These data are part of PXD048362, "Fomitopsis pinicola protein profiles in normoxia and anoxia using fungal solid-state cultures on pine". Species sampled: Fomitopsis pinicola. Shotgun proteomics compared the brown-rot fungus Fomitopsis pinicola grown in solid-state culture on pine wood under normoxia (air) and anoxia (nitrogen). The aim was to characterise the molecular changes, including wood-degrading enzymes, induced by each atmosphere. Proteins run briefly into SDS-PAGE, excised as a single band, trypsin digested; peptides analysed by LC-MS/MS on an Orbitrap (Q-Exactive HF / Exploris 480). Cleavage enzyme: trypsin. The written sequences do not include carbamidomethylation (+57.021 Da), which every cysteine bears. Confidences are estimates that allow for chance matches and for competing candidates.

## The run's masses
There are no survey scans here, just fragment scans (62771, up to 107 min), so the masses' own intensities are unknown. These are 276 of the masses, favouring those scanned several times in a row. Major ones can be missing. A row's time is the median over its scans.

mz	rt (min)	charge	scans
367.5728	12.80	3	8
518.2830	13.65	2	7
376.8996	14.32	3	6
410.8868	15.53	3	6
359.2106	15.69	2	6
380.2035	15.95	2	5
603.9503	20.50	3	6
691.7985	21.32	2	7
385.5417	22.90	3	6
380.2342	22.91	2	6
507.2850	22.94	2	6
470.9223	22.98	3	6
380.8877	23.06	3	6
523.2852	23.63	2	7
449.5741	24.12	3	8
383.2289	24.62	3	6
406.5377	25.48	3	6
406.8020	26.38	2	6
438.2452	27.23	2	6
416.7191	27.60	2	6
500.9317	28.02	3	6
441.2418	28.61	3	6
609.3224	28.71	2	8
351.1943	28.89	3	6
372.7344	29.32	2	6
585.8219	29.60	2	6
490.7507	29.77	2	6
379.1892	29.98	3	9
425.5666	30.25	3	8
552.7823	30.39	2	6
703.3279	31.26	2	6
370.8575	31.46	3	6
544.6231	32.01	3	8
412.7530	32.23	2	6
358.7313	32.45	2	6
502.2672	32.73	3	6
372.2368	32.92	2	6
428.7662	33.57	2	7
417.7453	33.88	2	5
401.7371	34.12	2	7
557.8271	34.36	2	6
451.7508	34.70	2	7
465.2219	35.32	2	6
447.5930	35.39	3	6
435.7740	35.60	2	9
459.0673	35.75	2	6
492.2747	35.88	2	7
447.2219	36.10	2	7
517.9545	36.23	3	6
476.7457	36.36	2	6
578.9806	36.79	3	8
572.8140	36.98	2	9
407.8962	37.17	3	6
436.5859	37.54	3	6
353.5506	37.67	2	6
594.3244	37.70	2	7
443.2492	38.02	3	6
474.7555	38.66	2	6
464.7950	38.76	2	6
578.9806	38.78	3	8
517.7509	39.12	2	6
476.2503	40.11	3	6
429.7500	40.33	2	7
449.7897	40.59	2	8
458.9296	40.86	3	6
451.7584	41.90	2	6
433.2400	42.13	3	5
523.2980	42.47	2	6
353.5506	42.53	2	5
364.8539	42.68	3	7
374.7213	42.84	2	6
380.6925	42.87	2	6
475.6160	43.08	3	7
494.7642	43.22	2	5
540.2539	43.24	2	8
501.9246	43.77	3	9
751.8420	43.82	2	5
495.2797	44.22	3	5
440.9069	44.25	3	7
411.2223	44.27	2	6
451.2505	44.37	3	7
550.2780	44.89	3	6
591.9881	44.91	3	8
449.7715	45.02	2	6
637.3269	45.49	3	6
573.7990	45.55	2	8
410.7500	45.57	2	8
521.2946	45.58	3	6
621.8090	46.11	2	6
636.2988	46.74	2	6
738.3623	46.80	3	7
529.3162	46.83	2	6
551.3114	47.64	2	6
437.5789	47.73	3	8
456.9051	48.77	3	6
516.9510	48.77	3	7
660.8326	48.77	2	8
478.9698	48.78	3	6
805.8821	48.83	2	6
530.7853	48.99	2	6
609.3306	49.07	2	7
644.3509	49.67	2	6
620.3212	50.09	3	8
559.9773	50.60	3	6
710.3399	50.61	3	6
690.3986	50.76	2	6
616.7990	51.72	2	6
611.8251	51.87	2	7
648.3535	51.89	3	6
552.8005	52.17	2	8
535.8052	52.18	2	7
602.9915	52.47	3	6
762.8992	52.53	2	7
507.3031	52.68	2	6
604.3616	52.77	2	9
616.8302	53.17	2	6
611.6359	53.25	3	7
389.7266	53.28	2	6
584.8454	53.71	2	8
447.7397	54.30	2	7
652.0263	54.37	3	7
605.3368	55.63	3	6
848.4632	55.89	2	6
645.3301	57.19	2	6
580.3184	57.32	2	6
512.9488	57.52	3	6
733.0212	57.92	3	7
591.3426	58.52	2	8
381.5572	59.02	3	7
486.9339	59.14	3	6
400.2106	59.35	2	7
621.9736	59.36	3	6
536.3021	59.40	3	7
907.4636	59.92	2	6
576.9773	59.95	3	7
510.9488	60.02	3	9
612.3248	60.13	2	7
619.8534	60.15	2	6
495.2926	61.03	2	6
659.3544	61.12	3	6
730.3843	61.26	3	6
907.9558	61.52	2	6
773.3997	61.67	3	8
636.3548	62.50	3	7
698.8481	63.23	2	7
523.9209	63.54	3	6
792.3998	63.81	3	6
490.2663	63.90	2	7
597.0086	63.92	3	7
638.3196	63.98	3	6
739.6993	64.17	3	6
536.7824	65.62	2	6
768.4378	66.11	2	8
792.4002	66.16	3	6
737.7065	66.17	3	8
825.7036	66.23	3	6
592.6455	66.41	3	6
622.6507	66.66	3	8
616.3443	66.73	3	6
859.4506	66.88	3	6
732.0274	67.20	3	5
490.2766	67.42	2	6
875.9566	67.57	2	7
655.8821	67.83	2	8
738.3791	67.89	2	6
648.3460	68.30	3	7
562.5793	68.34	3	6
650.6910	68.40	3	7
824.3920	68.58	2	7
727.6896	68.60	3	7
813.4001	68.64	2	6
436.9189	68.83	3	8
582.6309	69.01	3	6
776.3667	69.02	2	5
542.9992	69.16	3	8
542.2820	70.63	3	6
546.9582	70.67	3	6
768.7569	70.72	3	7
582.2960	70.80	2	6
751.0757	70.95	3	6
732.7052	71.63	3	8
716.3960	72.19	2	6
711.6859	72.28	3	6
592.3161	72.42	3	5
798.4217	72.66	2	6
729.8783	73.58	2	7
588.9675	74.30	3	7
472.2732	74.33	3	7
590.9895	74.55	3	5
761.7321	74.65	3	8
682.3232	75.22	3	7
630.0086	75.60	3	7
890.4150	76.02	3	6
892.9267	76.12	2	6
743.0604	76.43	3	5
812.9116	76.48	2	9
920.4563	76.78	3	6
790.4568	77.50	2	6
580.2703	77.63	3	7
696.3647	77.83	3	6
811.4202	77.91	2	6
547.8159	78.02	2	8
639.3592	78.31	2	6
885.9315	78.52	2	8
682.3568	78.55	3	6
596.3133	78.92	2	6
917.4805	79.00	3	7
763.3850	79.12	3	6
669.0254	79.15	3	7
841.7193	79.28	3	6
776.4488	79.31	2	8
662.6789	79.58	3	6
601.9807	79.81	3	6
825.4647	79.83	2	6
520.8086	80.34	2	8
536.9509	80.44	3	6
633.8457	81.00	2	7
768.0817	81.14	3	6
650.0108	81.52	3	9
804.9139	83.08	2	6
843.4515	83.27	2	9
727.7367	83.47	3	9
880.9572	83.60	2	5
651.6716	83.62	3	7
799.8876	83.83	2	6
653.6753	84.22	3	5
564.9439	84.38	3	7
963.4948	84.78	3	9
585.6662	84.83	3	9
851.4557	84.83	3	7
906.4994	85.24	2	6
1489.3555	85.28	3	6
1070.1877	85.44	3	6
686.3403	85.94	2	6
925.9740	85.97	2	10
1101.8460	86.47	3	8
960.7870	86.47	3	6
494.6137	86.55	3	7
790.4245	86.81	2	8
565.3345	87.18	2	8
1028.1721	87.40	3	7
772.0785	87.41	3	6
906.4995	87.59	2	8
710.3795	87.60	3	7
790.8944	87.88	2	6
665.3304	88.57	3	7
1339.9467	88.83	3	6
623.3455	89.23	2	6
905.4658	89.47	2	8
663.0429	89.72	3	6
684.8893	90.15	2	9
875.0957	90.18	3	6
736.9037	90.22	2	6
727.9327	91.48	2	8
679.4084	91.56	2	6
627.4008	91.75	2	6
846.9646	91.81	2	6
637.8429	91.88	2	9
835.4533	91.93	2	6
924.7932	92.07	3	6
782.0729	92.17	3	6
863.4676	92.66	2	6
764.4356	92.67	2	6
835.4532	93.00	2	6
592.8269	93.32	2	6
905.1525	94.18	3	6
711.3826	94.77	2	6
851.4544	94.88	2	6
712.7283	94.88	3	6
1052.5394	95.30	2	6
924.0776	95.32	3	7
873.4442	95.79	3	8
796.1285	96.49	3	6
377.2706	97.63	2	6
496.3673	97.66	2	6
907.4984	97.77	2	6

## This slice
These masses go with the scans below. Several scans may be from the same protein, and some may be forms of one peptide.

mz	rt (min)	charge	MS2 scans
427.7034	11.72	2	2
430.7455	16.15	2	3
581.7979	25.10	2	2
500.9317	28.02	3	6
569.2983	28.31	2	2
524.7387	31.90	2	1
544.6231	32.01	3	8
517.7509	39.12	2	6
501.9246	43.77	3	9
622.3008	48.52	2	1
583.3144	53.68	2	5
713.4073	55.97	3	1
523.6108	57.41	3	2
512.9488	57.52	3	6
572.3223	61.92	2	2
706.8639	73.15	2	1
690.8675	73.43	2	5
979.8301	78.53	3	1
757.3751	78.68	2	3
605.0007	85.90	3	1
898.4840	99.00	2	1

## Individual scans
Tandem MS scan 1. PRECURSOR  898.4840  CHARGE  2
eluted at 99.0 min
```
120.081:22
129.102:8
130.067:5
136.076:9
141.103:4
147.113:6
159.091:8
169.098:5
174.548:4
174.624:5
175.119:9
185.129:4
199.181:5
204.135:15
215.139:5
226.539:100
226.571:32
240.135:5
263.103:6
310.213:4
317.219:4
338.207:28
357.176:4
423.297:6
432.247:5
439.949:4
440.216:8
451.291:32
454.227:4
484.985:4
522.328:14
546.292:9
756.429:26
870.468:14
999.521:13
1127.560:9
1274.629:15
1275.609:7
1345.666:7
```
Fragment matches: immonium F at 120.081; y1-H2O+ at 129.102; y1+ at 147.113; internal-LA at 185.129; y2+ at 204.135; a3+ at 310.213; y3+ at 317.219; b3+ at 338.207; a4+ at 423.297; y4+ at 432.247; internal-PIND at 440.216; b4+ at 451.291; internal-ENPI at 454.227; b5+ at 522.328; y5+ at 546.292; y7+ at 756.429; y8+ at 870.468; y9+ at 999.521; y10+ at 1127.560; y11+ at 1274.629; y12+ at 1345.666
Proposed peptides:
1. [Gln->pyro-Glu]-QIILAFQENPINDLGK (confidence 99%)
Protein: NAD-binding protein (FOMPIDRAFT_1032157, S8F5J6, Fomitopsis schrenkii)

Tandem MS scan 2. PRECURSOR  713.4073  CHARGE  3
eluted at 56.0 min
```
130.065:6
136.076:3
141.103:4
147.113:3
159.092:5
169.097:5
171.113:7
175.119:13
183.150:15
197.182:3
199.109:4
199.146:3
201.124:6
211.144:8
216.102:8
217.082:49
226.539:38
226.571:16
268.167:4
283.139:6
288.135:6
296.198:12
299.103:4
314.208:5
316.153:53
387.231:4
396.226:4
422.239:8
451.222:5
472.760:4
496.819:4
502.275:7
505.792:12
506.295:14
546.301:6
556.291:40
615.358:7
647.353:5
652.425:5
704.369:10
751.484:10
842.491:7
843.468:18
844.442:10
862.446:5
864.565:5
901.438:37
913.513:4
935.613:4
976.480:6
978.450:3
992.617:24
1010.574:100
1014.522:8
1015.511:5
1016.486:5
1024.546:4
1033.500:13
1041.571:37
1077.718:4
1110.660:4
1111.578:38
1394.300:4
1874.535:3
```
Fragment matches: y1+ at 175.119; b10++ at 496.819; y6+ at 546.301; y7+ at 647.353; b6+ at 652.425; y8+ at 704.369; b7+ at 751.484; y10-H2O+ at 844.442; y10+ at 862.446; b8+ at 864.565; b9+ at 935.613; y11+ at 976.480; b10+ at 992.617; y12-H2O+ at 1015.511; y12-NH3+ at 1016.486; y12+ at 1033.500
Proposed peptides:
1. SAR[Methyl]PIIVIAGIGNGTGTGAATAR (confidence 80%)
Protein: a variant or close relative of NAD-binding protein (FOMPIDRAFT_1032157, S8F5J6, Fomitopsis schrenkii), if the peptide is right

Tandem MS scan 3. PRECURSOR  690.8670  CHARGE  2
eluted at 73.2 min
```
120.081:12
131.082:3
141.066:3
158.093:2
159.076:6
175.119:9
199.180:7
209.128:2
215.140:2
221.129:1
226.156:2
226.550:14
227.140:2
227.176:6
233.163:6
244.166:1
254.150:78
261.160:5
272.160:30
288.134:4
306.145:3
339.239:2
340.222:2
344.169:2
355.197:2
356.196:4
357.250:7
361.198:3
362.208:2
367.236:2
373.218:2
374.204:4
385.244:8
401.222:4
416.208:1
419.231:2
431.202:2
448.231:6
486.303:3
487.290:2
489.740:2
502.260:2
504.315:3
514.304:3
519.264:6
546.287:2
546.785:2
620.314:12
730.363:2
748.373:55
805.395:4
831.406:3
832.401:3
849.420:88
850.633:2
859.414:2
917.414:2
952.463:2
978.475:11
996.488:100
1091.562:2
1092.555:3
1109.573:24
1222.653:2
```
Fragment matches: immonium F at 120.081; a2+ at 131.082; b2-H2O+ at 141.066; y1-NH3+ at 158.093; b2+ at 159.076; y1+ at 175.119; internal-LL-CO at 199.180; internal-TL at 215.140; internal-LL at 227.176; internal-LF-CO at 233.163; a3+ at 244.166; b3-H2O+ at 254.150; internal-LF at 261.160; b3+ at 272.160; internal-FTG-H2O at 288.134; internal-FTG at 306.145; y2-NH3+ at 344.169; a4+ at 357.250; y2+ at 361.198; internal-LFT at 362.208; b4-H2O+ at 367.236; b4+ at 385.244; y8-H2O++ at 416.208; internal-LFTG at 419.231; y3-NH3+ at 431.202; y3+ at 448.231; y9-H2O++ at 489.740; b5-H2O+ at 514.304; y4+ at 519.264; y10-H2O++ at 546.287; y10-H2O++ M+1 at 546.785; y5+ at 620.314; y7-H2O+ at 730.363; y7+ at 748.373; y8-H2O+ at 831.406; y8-NH3+ at 832.401; y8+ at 849.420; y9-H2O+ at 978.475; y9+ at 996.488; y10-H2O+ at 1091.562; y10-NH3+ at 1092.555; y10+ at 1109.573; y11+ at 1222.653
Proposed peptides:
1. GTLLFTGATASWR (confidence 99%)
Protein: NAD-binding protein (FOMPIDRAFT_1032157, S8F5J6, Fomitopsis schrenkii)

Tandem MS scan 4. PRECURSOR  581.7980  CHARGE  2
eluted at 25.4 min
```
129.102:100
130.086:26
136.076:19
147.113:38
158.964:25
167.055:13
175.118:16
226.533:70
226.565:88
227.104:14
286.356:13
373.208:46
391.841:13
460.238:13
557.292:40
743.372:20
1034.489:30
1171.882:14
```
Fragment matches: y1-H2O+ at 129.102; y1-NH3+ at 130.086; immonium Y at 136.076; y1+ at 147.113; y3+ at 373.208; y4+ at 460.238; y5+ at 557.292; y6+ at 743.372; y8+ at 1034.489
Proposed peptides:
1. KYQWPSPEK (confidence 99%)
Protein: NAD-binding protein (FOMPIDRAFT_1032157, S8F5J6, Fomitopsis schrenkii)

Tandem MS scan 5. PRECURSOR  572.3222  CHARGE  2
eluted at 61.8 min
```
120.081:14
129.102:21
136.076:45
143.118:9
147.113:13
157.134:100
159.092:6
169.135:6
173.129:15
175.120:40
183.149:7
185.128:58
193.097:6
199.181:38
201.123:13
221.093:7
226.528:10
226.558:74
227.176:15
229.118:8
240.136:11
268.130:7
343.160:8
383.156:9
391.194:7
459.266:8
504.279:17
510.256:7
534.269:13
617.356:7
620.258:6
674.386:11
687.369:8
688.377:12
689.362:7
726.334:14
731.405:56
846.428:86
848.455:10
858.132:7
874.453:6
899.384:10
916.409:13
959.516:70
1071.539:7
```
Fragment matches: a2+ at 157.134; y1+ at 175.120; b2+ at 185.128; internal-II-CO at 199.181; internal-ID-CO at 201.123; internal-II at 227.176; internal-ID at 229.118; internal-IDGG at 343.160; y3+ at 391.194; y4+ at 504.279; y5+ at 617.356; y6+ at 674.386; y7+ at 731.405; y8+ at 846.428; y9+ at 959.516
Proposed peptides:
1. AIIDGGILTDR (confidence 99%)
Protein: NAD-binding protein (FOMPIDRAFT_1032157, S8F5J6, Fomitopsis schrenkii)

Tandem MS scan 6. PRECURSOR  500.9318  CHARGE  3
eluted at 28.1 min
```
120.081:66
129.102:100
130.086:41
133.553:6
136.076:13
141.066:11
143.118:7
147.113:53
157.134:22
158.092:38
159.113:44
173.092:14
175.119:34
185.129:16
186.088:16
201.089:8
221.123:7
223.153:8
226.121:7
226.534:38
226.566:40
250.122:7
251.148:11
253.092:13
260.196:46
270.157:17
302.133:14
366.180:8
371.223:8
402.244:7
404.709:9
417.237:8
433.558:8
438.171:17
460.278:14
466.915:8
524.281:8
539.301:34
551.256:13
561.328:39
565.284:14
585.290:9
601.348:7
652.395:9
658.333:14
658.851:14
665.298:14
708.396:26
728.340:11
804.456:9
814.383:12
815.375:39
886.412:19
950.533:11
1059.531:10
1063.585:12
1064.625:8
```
Fragment matches: immonium F at 120.081; y1-H2O+ at 129.102; y1-NH3+ at 130.086; y1+ at 147.113; a2+ at 158.092; b2+ at 186.088; y2+ at 260.196; internal-TAE at 302.133; internal-DHL at 366.180; y3-H2O+ at 371.223; b4+ at 438.171; y4+ at 460.278; b5+ at 551.256; y5+ at 561.328; b6+ at 665.298; y6+ at 708.396; y8+ at 950.533
Proposed peptides:
1. NADHLNKFTAELK (confidence 99%)
Protein: NAD-binding protein (FOMPIDRAFT_1032157, S8F5J6, Fomitopsis schrenkii)

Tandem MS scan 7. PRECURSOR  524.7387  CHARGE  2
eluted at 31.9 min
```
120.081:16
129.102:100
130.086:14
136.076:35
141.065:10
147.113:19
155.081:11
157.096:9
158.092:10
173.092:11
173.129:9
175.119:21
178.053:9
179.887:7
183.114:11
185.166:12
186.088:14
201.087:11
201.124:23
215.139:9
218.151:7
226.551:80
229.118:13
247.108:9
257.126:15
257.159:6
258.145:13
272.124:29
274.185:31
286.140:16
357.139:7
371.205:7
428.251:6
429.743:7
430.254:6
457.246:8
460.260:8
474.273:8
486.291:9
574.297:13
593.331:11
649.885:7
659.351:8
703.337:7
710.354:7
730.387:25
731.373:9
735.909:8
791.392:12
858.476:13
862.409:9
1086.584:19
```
Fragment matches: immonium Y at 136.076; y1-NH3+ at 158.092; y1+ at 175.119; a2+ at 247.108; y2-NH3+ at 257.159; y2+ at 274.185; y3-H2O+ at 371.205; y4+ at 460.260; y5+ at 574.297; y6+ at 703.337
Proposed peptides:
1. [Gln->pyro-Glu]-QYAENADVR (confidence 99%)
Protein: NAD-binding protein (FOMPIDRAFT_1032157, S8F5J6, Fomitopsis schrenkii)
Another precursor seems to contribute: VGDIVDIKANAAQQK/3 at m/z 523.96, with y1+ at 147.113; b2+ at 157.096; b3+ at 272.124; y6+ at 659.351; y7+ at 730.387; y8+ at 858.476

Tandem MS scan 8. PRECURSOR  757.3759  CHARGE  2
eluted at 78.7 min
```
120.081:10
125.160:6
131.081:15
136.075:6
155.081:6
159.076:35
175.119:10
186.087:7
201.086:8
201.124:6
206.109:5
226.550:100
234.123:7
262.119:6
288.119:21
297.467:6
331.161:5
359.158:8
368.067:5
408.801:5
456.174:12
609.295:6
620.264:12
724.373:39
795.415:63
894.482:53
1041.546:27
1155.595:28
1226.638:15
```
Fragment matches: immonium F at 120.081; a2+ at 131.081; b2+ at 159.076; y1+ at 175.119; internal-AN at 186.087; internal-AE at 201.086; internal-NF-CO at 234.123; internal-NF at 262.119; b3+ at 288.119; a4+ at 331.161; b4+ at 359.158; b5-NH3+ at 456.174; b6+ at 620.264; y6+ at 724.373; y7+ at 795.415; y8+ at 894.482; y9+ at 1041.546; y10+ at 1155.595; y11+ at 1226.638
Proposed peptides:
1. SAEANFVAPFAFSR (confidence 99%)
Protein: NAD-binding protein (FOMPIDRAFT_1032157, S8F5J6, Fomitopsis schrenkii)

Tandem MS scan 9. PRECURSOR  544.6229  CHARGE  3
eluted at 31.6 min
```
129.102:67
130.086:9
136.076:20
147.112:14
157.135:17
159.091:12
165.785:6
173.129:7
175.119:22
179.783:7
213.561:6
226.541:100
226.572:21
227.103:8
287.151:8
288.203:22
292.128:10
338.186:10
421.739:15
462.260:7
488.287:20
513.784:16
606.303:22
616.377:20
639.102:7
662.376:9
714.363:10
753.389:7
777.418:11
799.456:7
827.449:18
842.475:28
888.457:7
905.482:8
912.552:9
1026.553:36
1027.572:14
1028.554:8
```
Compared with scan 4, the neutral mass is about 469.27 Da heavier. Moved by the same mass: that scan's y1+ to 616.377 (y5+ here), y3+ to 842.475 (y7+ here), y5+ to 1026.553 (y9+ here).
Fragment matches: immonium Y at 136.076; immonium W at 159.091; y1+ at 175.119; y2+ at 288.203; y7++ at 421.739; y4+ at 488.287; y9++ at 513.784; b4+ at 606.303; y5+ at 616.377; y7+ at 842.475; y9+ at 1026.553
Proposed peptides:
1. KYQWPSPEKAEIR (confidence 99%)
Protein: NAD-binding protein (FOMPIDRAFT_1032157, S8F5J6, Fomitopsis schrenkii)

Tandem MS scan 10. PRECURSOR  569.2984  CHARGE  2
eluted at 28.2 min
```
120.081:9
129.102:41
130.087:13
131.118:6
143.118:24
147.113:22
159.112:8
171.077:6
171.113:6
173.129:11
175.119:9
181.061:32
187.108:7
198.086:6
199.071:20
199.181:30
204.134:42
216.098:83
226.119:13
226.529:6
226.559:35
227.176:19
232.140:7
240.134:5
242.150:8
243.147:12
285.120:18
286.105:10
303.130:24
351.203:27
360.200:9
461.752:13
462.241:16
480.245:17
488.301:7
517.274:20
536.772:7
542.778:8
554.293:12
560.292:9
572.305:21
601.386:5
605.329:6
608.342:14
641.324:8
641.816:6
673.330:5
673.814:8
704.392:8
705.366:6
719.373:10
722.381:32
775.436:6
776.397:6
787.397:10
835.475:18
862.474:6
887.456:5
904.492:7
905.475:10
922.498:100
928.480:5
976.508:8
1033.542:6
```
Fragment matches: immonium F at 120.081; y1-H2O+ at 129.102; y1-NH3+ at 130.087; y1+ at 147.113; y2-NH3+ at 187.108; b2-H2O+ at 198.086; b2-NH3+ at 199.071; y2+ at 204.134; b2+ at 216.098; internal-NK at 243.147; b3-H2O+ at 285.120; b3-NH3+ at 286.105; b3+ at 303.130; y3+ at 351.203; y8++ at 461.752; y4+ at 480.245; y9-NH3++ at 517.274; p-H2O++ at 560.292; y5+ at 608.342; b6-NH3+ at 641.324; y6+ at 722.381; b7+ at 787.397; y7+ at 835.475; y8-H2O+ at 904.492; y8-NH3+ at 905.475; y8+ at 922.498
Proposed peptides:
1. SQSLNKEFGK (confidence 99%)
Protein: NAD-binding protein (FOMPIDRAFT_1032157, S8F5J6, Fomitopsis schrenkii)

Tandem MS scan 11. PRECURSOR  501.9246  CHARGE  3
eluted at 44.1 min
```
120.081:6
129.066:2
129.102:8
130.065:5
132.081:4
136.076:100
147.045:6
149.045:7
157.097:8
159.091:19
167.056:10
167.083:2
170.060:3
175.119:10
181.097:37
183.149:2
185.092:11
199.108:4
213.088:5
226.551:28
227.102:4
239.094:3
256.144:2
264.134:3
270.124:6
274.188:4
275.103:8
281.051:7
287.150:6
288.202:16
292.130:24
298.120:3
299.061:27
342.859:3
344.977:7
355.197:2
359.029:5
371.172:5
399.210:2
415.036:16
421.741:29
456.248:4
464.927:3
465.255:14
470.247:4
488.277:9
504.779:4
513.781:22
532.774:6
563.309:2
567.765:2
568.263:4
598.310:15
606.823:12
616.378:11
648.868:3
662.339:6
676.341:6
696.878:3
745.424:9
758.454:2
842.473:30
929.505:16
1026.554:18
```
Against scan 9, the neutral mass is about 128.09 Da lighter. The peaks in common include that scan's y1+, y2+, y4+, y5+, y7+, y7++, y9+ and y9++.
Fragment matches: immonium Y at 136.076; internal-PS-CO at 157.097; immonium W at 159.091; internal-PS-H2O at 167.083; y1+ at 175.119; internal-PS at 185.092; internal-PE-CO at 199.108; internal-PE at 227.102; a2+ at 264.134; b2-NH3+ at 275.103; y2+ at 288.202; b2+ at 292.130; y9+++ at 342.859; internal-PEK at 355.197; internal-WPS at 371.172; y7++ at 421.741; y8-H2O++ at 456.248; y8++ at 465.255; y4+ at 488.277; y9-H2O++ at 504.779; y9++ at 513.781; y10-NH3++ at 598.310; y10++ at 606.823; y5+ at 616.378; y11-NH3++ at 662.339; y6+ at 745.424; y7+ at 842.473; y8+ at 929.505; y9+ at 1026.554
Proposed peptides:
1. YQWPSPEKAEIR (confidence 99%)
Protein: NAD-binding protein (FOMPIDRAFT_1032157, S8F5J6, Fomitopsis schrenkii)

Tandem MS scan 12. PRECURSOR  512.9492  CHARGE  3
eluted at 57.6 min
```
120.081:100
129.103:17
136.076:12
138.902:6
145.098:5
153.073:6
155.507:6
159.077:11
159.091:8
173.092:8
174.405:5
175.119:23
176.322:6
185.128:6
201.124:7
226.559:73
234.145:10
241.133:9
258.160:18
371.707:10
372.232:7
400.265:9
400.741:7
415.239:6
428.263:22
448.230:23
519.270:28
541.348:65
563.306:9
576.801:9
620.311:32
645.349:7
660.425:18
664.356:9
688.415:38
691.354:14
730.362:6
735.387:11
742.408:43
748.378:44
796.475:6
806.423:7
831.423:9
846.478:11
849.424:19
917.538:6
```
Against scan 3, the neutral mass is about 156.11 Da heavier. Recurring here: scan 3's y1+, y3+, y4+, y5+, y7+ and y8+. Shifted by that mass: that scan's b3+ to 428.263 (b4+ here), b4+ to 541.348 (b5+ here).
Fragment matches: immonium F at 120.081; internal-AT-CO at 145.098; internal-GT at 159.077; immonium W at 159.091; internal-AT at 173.092; y1+ at 175.119; a4+ at 400.265; b8-NH3++ at 415.239; b4+ at 428.263; y3+ at 448.230; y4+ at 519.270; b5+ at 541.348; y5+ at 620.311; a6+ at 660.425; b6+ at 688.415; y6+ at 691.354; y7-H2O+ at 730.362; y7+ at 748.378; y8-H2O+ at 831.423; b8+ at 846.478; y8+ at 849.424; b9+ at 917.538
Proposed peptides:
1. RGTLLFTGATASWR (confidence 99%)
Protein: NAD-binding protein (FOMPIDRAFT_1032157, S8F5J6, Fomitopsis schrenkii)

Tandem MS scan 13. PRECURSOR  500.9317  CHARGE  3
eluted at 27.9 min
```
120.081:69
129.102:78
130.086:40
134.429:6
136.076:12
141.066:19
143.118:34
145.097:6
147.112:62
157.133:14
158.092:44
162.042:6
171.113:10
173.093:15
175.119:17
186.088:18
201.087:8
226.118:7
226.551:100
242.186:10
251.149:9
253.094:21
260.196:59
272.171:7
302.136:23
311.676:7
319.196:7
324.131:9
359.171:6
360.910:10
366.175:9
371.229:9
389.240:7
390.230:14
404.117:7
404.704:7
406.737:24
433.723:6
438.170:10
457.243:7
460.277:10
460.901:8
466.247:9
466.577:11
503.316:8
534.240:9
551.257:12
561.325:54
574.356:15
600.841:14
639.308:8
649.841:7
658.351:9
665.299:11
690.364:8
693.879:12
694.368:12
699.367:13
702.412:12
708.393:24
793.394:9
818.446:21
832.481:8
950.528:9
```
Same precursor as scan 6 and at about the same time. Recurring here: scan 6's b5+, b6+, y1+, y2+, y4+, y5+, y6+ and y8+.
Fragment matches: immonium F at 120.081; y1-H2O+ at 129.102; y1-NH3+ at 130.086; internal-TA-CO at 145.097; y1+ at 147.112; a2+ at 158.092; internal-TA at 173.093; b2+ at 186.088; internal-AE at 201.087; y2-H2O+ at 242.186; internal-HL at 251.149; internal-DH at 253.094; y2+ at 260.196; internal-TAE at 302.136; internal-ADH at 324.131; internal-DHL at 366.175; y3-H2O+ at 371.229; y3+ at 389.240; b4+ at 438.170; y4+ at 460.277; b5+ at 551.257; y5+ at 561.325; y10++ at 600.841; y11-NH3++ at 649.841; y11++ at 658.351; b6+ at 665.299; y12++ at 693.879; y6+ at 708.393; b7+ at 793.394; y8+ at 950.528
Proposed peptides:
1. NADHLNKFTAELK (confidence 99%)
Protein: NAD-binding protein (FOMPIDRAFT_1032157, S8F5J6, Fomitopsis schrenkii)

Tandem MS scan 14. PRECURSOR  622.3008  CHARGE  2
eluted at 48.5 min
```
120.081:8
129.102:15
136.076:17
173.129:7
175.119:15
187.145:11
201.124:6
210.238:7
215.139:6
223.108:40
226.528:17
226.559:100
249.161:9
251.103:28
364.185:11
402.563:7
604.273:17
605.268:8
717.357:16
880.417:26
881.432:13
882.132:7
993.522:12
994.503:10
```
Fragment matches: immonium Y at 136.076; y1+ at 175.119; a2+ at 223.108; b2+ at 251.103; b3+ at 364.185; y5+ at 604.273; y6+ at 717.357; y7+ at 880.417
Proposed peptides:
1. SYLYLAN[Deamidated]QDR (confidence 50%)
2. SYLYLANQ[Deamidated]DR (confidence 45%)
Protein: NAD-binding protein (FOMPIDRAFT_1032157, S8F5J6, Fomitopsis schrenkii)

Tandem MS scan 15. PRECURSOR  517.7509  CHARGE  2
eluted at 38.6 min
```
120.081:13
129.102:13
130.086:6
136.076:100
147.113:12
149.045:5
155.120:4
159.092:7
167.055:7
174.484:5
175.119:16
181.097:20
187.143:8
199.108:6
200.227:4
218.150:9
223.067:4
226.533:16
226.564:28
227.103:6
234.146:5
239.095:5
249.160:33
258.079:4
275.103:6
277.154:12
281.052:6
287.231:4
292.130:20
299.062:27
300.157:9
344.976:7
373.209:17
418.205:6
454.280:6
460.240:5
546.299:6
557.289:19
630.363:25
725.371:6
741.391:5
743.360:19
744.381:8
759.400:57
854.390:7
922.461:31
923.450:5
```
Against scan 4, the neutral mass is about 128.09 Da lighter. The peaks in common include that scan's y1+, y3+, y4+, y5+ and y6+.
Fragment matches: y1-H2O+ at 129.102; y1-NH3+ at 130.086; immonium Y at 136.076; y1+ at 147.113; immonium W at 159.092; b2-NH3+ at 275.103; b2+ at 292.130; y3+ at 373.209; y4+ at 460.240; y5+ at 557.289; y6-H2O+ at 725.371; y6+ at 743.360; y7-NH3+ at 854.390
Proposed peptides:
1. YQWPSPEK (confidence 99%)
Protein: NAD-binding protein (FOMPIDRAFT_1032157, S8F5J6, Fomitopsis schrenkii)

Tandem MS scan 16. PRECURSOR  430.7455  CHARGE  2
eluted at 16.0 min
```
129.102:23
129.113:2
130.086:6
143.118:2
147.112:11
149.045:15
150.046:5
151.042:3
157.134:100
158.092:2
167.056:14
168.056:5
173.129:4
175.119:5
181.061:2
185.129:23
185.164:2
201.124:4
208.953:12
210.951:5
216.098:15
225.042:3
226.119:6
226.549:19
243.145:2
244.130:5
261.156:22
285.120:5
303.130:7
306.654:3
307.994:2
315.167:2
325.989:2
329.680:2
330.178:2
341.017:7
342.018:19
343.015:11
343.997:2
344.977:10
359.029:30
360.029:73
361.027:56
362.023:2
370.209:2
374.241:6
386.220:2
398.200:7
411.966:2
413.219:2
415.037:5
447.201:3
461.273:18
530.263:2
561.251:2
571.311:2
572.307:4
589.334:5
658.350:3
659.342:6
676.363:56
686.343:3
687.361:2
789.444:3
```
Fragment matches: y1-H2O+ at 129.102; y1-NH3+ at 130.086; y1+ at 147.112; a2+ at 157.134; internal-LS-CO at 173.129; b2+ at 185.129; internal-LS at 201.124; internal-SQ at 216.098; y2-H2O+ at 243.145; y2-NH3+ at 244.130; y2+ at 261.156; internal-SQS-H2O at 285.120; internal-SQS at 303.130; internal-SLN at 315.167; y6-H2O++ at 329.680; y3+ at 374.241; y7-H2O++ at 386.220; y4+ at 461.273; y5-NH3+ at 572.307; y5+ at 589.334; y6-H2O+ at 658.350; y6-NH3+ at 659.342; y6+ at 676.363; y7+ at 789.444
Proposed peptides:
1. ALSQSLNK (confidence 99%)
Protein: NAD-binding protein (FOMPIDRAFT_1032157, S8F5J6, Fomitopsis schrenkii)

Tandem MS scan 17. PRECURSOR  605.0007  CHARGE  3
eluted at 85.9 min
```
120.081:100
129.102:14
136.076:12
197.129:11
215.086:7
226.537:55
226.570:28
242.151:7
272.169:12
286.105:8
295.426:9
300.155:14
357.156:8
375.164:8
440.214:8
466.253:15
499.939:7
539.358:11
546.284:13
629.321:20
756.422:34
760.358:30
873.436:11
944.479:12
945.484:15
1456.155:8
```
Against scan 1, this peptide measures about 17.03 Da heavier. Recurring here: scan 1's y5+ and y7+. Moved by the same mass: that scan's b5+ to 539.358.
Fragment matches: immonium F at 120.081; y1-H2O+ at 129.102; b2+ at 242.151; internal-PIND at 440.214; b5+ at 539.358; y5+ at 546.284; y11-NH3++ at 629.321; y7+ at 756.422
Proposed peptides:
1. QIILAFQENPINDLGK (confidence 90%)
Protein: NAD-binding protein (FOMPIDRAFT_1032157, S8F5J6, Fomitopsis schrenkii)
Another precursor seems to contribute: EGSFFGELALMYGHPR/3 at m/z 604.29, with y4+ at 466.253; y6+ at 760.358; y7+ at 873.436; y8+ at 944.479

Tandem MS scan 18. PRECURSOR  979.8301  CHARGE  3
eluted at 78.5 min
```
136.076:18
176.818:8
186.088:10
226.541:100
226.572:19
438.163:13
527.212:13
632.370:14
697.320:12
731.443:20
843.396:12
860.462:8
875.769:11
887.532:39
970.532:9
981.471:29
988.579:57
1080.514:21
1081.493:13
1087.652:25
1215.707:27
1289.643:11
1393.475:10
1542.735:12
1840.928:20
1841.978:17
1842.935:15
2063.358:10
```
Fragment matches: immonium Y at 136.076; b2+ at 186.088; b6-NH3+ at 527.212; y5+ at 632.370; b8-NH3+ at 697.320; y6+ at 731.443; b9-H2O+ at 843.396; y8+ at 887.532; y9+ at 988.579; b11-NH3+ at 1080.514; y10+ at 1087.652; y12+ at 1215.707
Proposed peptides:
1. QGGTEAVAFHVPDYSYGAVTGVVESIRK (confidence 90%)
Protein: NAD-binding protein (FOMPIDRAFT_1032157, S8F5J6, Fomitopsis schrenkii)

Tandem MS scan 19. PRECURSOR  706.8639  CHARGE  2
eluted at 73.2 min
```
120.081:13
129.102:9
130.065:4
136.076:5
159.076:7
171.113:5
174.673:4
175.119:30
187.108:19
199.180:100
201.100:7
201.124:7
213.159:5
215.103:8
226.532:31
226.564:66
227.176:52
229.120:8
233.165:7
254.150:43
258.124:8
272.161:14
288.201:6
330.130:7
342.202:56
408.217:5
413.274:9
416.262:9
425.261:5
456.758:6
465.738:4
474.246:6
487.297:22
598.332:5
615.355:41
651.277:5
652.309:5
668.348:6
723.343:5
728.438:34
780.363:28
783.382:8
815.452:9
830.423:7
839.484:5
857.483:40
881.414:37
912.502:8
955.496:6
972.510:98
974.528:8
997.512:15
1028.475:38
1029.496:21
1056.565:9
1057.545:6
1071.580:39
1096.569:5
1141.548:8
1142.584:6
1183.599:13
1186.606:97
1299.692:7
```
Against scan 3, the neutral mass is about 31.99 Da heavier. Shared peaks include scan 3's b2+, b3+ and y1+. Shifted by that mass: that scan's y5+ to 652.309, y7+ to 780.363, y8+ to 881.414, y9+ to 1028.475, y10+ to 1141.548.
Fragment matches: immonium F at 120.081; b2+ at 159.076; y1+ at 175.119; b3-H2O+ at 254.150; b3+ at 272.161; b6-H2O+ at 615.355; y5+ at 652.309; y6+ at 723.343; y7+ at 780.363; y8+ at 881.414; y9+ at 1028.475; y10+ at 1141.548
Proposed peptides:
1. GTLLFTGATASW[Dioxidation]R (confidence 85%)
Protein: NAD-binding protein (FOMPIDRAFT_1032157, S8F5J6, Fomitopsis schrenkii)

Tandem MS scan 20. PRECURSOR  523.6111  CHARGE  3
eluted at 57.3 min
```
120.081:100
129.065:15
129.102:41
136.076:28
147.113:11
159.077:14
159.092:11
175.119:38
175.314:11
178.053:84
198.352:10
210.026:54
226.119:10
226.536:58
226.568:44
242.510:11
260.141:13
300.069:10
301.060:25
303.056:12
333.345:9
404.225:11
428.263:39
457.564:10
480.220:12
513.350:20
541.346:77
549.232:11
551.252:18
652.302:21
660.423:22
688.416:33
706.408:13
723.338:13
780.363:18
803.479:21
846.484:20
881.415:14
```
Relative to scan 12, the neutral mass is about 31.99 Da heavier. Shared peaks include that scan's b4+, b5+, b6+, b8+ and y1+. Moved by the same mass: that scan's y3+ to 480.220, y4+ to 551.252, y5+ to 652.302, y6+ to 723.338, y7+ to 780.363.
Fragment matches: immonium F at 120.081; internal-GA at 129.065; internal-GT at 159.077; immonium W at 159.092; y1+ at 175.119; b4+ at 428.263; y3+ at 480.220; a5+ at 513.350; b5+ at 541.346; y4+ at 551.252; y5+ at 652.302; a6+ at 660.423; b6+ at 688.416; y6+ at 723.338; y7+ at 780.363; b8+ at 846.484; y8+ at 881.415
Proposed peptides:
1. RGTLLFTGATASW[Dioxidation]R (confidence 90%)
Protein: NAD-binding protein (FOMPIDRAFT_1032157, S8F5J6, Fomitopsis schrenkii)

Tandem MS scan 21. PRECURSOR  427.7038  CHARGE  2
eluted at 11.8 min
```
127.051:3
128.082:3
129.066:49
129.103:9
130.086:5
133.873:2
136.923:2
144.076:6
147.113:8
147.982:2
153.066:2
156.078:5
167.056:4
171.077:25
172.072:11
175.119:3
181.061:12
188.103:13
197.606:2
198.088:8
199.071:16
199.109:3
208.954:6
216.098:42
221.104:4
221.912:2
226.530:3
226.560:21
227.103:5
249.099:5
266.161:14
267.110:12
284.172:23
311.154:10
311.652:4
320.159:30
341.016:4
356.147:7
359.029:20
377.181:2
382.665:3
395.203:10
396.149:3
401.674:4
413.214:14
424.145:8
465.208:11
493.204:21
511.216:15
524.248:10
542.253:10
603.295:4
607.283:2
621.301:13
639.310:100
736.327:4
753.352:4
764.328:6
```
Fragment matches: y1-H2O+ at 129.103; y1-NH3+ at 130.086; y1+ at 147.113; a2+ at 188.103; b2-H2O+ at 198.088; b2-NH3+ at 199.071; internal-PE-CO at 199.109; b2+ at 216.098; internal-PE at 227.103; internal-EH-H2O at 249.099; y2-H2O+ at 266.161; internal-EH at 267.110; y2+ at 284.172; y5-H2O++ at 311.154; y5++ at 320.159; internal-PEE at 356.147; y6++ at 377.181; y3-H2O+ at 395.203; internal-EEH at 396.149; y3+ at 413.214; internal-PEEH at 493.204; y4-H2O+ at 524.248; y4+ at 542.253; y5-H2O+ at 621.301; y5+ at 639.310; y6-NH3+ at 736.327; y6+ at 753.352
Proposed peptides:
1. TNPEEHK (confidence 98%)
Protein: NAD-binding protein (FOMPIDRAFT_1032157, S8F5J6, Fomitopsis schrenkii)

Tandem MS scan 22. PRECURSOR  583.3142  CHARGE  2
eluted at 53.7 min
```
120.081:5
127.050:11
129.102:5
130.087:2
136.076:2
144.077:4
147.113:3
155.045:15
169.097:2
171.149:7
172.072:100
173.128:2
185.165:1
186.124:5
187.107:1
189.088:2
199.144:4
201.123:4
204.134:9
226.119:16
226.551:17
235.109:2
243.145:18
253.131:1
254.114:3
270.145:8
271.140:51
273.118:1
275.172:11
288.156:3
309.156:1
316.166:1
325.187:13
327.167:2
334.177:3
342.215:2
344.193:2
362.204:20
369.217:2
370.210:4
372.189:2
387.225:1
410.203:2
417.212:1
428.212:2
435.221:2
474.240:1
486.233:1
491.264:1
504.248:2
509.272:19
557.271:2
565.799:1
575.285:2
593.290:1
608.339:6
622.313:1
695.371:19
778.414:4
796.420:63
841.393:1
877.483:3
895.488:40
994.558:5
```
Fragment matches: immonium F at 120.081; y1-H2O+ at 129.102; y1-NH3+ at 130.087; a2+ at 144.077; y1+ at 147.113; b2-NH3+ at 155.045; internal-VV-CO at 171.149; b2+ at 172.072; internal-VT-CO at 173.128; y2-H2O+ at 186.124; y2-NH3+ at 187.107; internal-TS at 189.088; internal-VV at 199.144; internal-VT at 201.123; y2+ at 204.134; internal-FS at 235.109; a3+ at 243.145; b3-H2O+ at 253.131; b3-NH3+ at 254.114; internal-VTS-H2O at 270.145; b3+ at 271.140; y3+ at 275.172; internal-VTS at 288.156; internal-SVF-H2O at 316.166; internal-SVF at 334.177; a4+ at 342.215; y4-H2O+ at 344.193; y4+ at 362.204; b4+ at 370.210; internal-VVTS at 387.225; internal-TSVF at 435.221; y5-H2O+ at 491.264; y5+ at 509.272; y6+ at 608.339; y7+ at 695.371; y8-H2O+ at 778.414; y8+ at 796.420; y9-H2O+ at 877.483; y9+ at 895.488; y10+ at 994.558
Proposed peptides:
1. GNVVTSVFSAGK (confidence 99%)
Protein: NAD-binding protein (FOMPIDRAFT_1032157, S8F5J6, Fomitopsis schrenkii)

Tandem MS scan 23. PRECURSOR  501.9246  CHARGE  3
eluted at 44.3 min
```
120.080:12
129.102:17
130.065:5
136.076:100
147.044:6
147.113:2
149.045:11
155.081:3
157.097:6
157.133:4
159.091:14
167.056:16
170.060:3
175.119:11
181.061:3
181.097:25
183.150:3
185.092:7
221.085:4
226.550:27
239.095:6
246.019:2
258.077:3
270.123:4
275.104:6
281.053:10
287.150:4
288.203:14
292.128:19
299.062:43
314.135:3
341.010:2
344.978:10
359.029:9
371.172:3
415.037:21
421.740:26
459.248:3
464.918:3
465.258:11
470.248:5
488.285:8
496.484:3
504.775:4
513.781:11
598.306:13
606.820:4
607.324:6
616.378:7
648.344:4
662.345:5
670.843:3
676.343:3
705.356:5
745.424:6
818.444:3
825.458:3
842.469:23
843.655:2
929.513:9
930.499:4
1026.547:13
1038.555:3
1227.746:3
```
The same precursor as scan 11 and at about the same time. The peaks in common include that scan's y6+, y7+, y7++, y8+, y8++, y9+, y9++ and y10++.
Fragment matches: immonium Y at 136.076; internal-PS-CO at 157.097; immonium W at 159.091; y1+ at 175.119; internal-PS at 185.092; b2-NH3+ at 275.104; y2+ at 288.203; b2+ at 292.128; internal-SPE at 314.135; internal-WPS at 371.172; y7++ at 421.740; y8++ at 465.258; y4+ at 488.285; y9-H2O++ at 504.775; y9++ at 513.781; y10-NH3++ at 598.306; y10++ at 606.820; y5+ at 616.378; y11-NH3++ at 662.345; y11++ at 670.843; y6+ at 745.424; y7-NH3+ at 825.458; y7+ at 842.469; y8+ at 929.513; y9+ at 1026.547
Proposed peptides:
1. YQWPSPEKAEIR (confidence 99%)
Protein: NAD-binding protein (FOMPIDRAFT_1032157, S8F5J6, Fomitopsis schrenkii)

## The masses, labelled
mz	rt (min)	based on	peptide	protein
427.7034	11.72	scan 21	TNPEEHK	NAD-binding protein (S8F5J6)
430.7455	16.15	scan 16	ALSQSLNK	NAD-binding protein (S8F5J6)
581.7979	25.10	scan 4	KYQWPSPEK	NAD-binding protein (S8F5J6)
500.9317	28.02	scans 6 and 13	NADHLNKFTAELK	NAD-binding protein (S8F5J6)
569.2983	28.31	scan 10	SQSLNKEFGK	NAD-binding protein (S8F5J6)
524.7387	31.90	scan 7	[Gln->pyro-Glu]-QYAENADVR	NAD-binding protein (S8F5J6)
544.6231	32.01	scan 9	KYQWPSPEKAEIR	NAD-binding protein (S8F5J6)
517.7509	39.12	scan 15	YQWPSPEK	NAD-binding protein (S8F5J6)
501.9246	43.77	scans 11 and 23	YQWPSPEKAEIR	NAD-binding protein (S8F5J6)
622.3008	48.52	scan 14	SYLYLAN[Deamidated]QDR (site uncertain)	NAD-binding protein (S8F5J6)
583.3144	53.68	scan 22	GNVVTSVFSAGK	NAD-binding protein (S8F5J6)
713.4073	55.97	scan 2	SAR[Methyl]PIIVIAGIGNGTGTGAATAR (uncertain)	a variant or close relative of NAD-binding protein (S8F5J6), if the peptide is right
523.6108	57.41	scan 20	RGTLLFTGATASW[Dioxidation]R	NAD-binding protein (S8F5J6)
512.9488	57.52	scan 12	RGTLLFTGATASWR	NAD-binding protein (S8F5J6)
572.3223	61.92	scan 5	AIIDGGILTDR	NAD-binding protein (S8F5J6)
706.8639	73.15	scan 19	GTLLFTGATASW[Dioxidation]R	NAD-binding protein (S8F5J6)
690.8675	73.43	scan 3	GTLLFTGATASWR	NAD-binding protein (S8F5J6)
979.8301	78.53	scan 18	QGGTEAVAFHVPDYSYGAVTGVVESIRK	NAD-binding protein (S8F5J6)
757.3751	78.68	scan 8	SAEANFVAPFAFSR	NAD-binding protein (S8F5J6)
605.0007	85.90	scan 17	QIILAFQENPINDLGK	NAD-binding protein (S8F5J6)
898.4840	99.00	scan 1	[Gln->pyro-Glu]-QIILAFQENPINDLGK	NAD-binding protein (S8F5J6)

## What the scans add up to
- Scans 1, 3, 4, 5, 6, 7, 8, 9, 10, 11, 12, 13, 14, 15, 16, 17, 18, 19, 20, 21, 22 and 23: 17 peptides of NAD-binding protein (FOMPIDRAFT_1032157, S8F5J6, Fomitopsis schrenkii). These scans cover residues 38-90, 115-170, 175-186, 191-201, 207-222 and 231-240 of its 256 residues. Scan 2 may belong here too.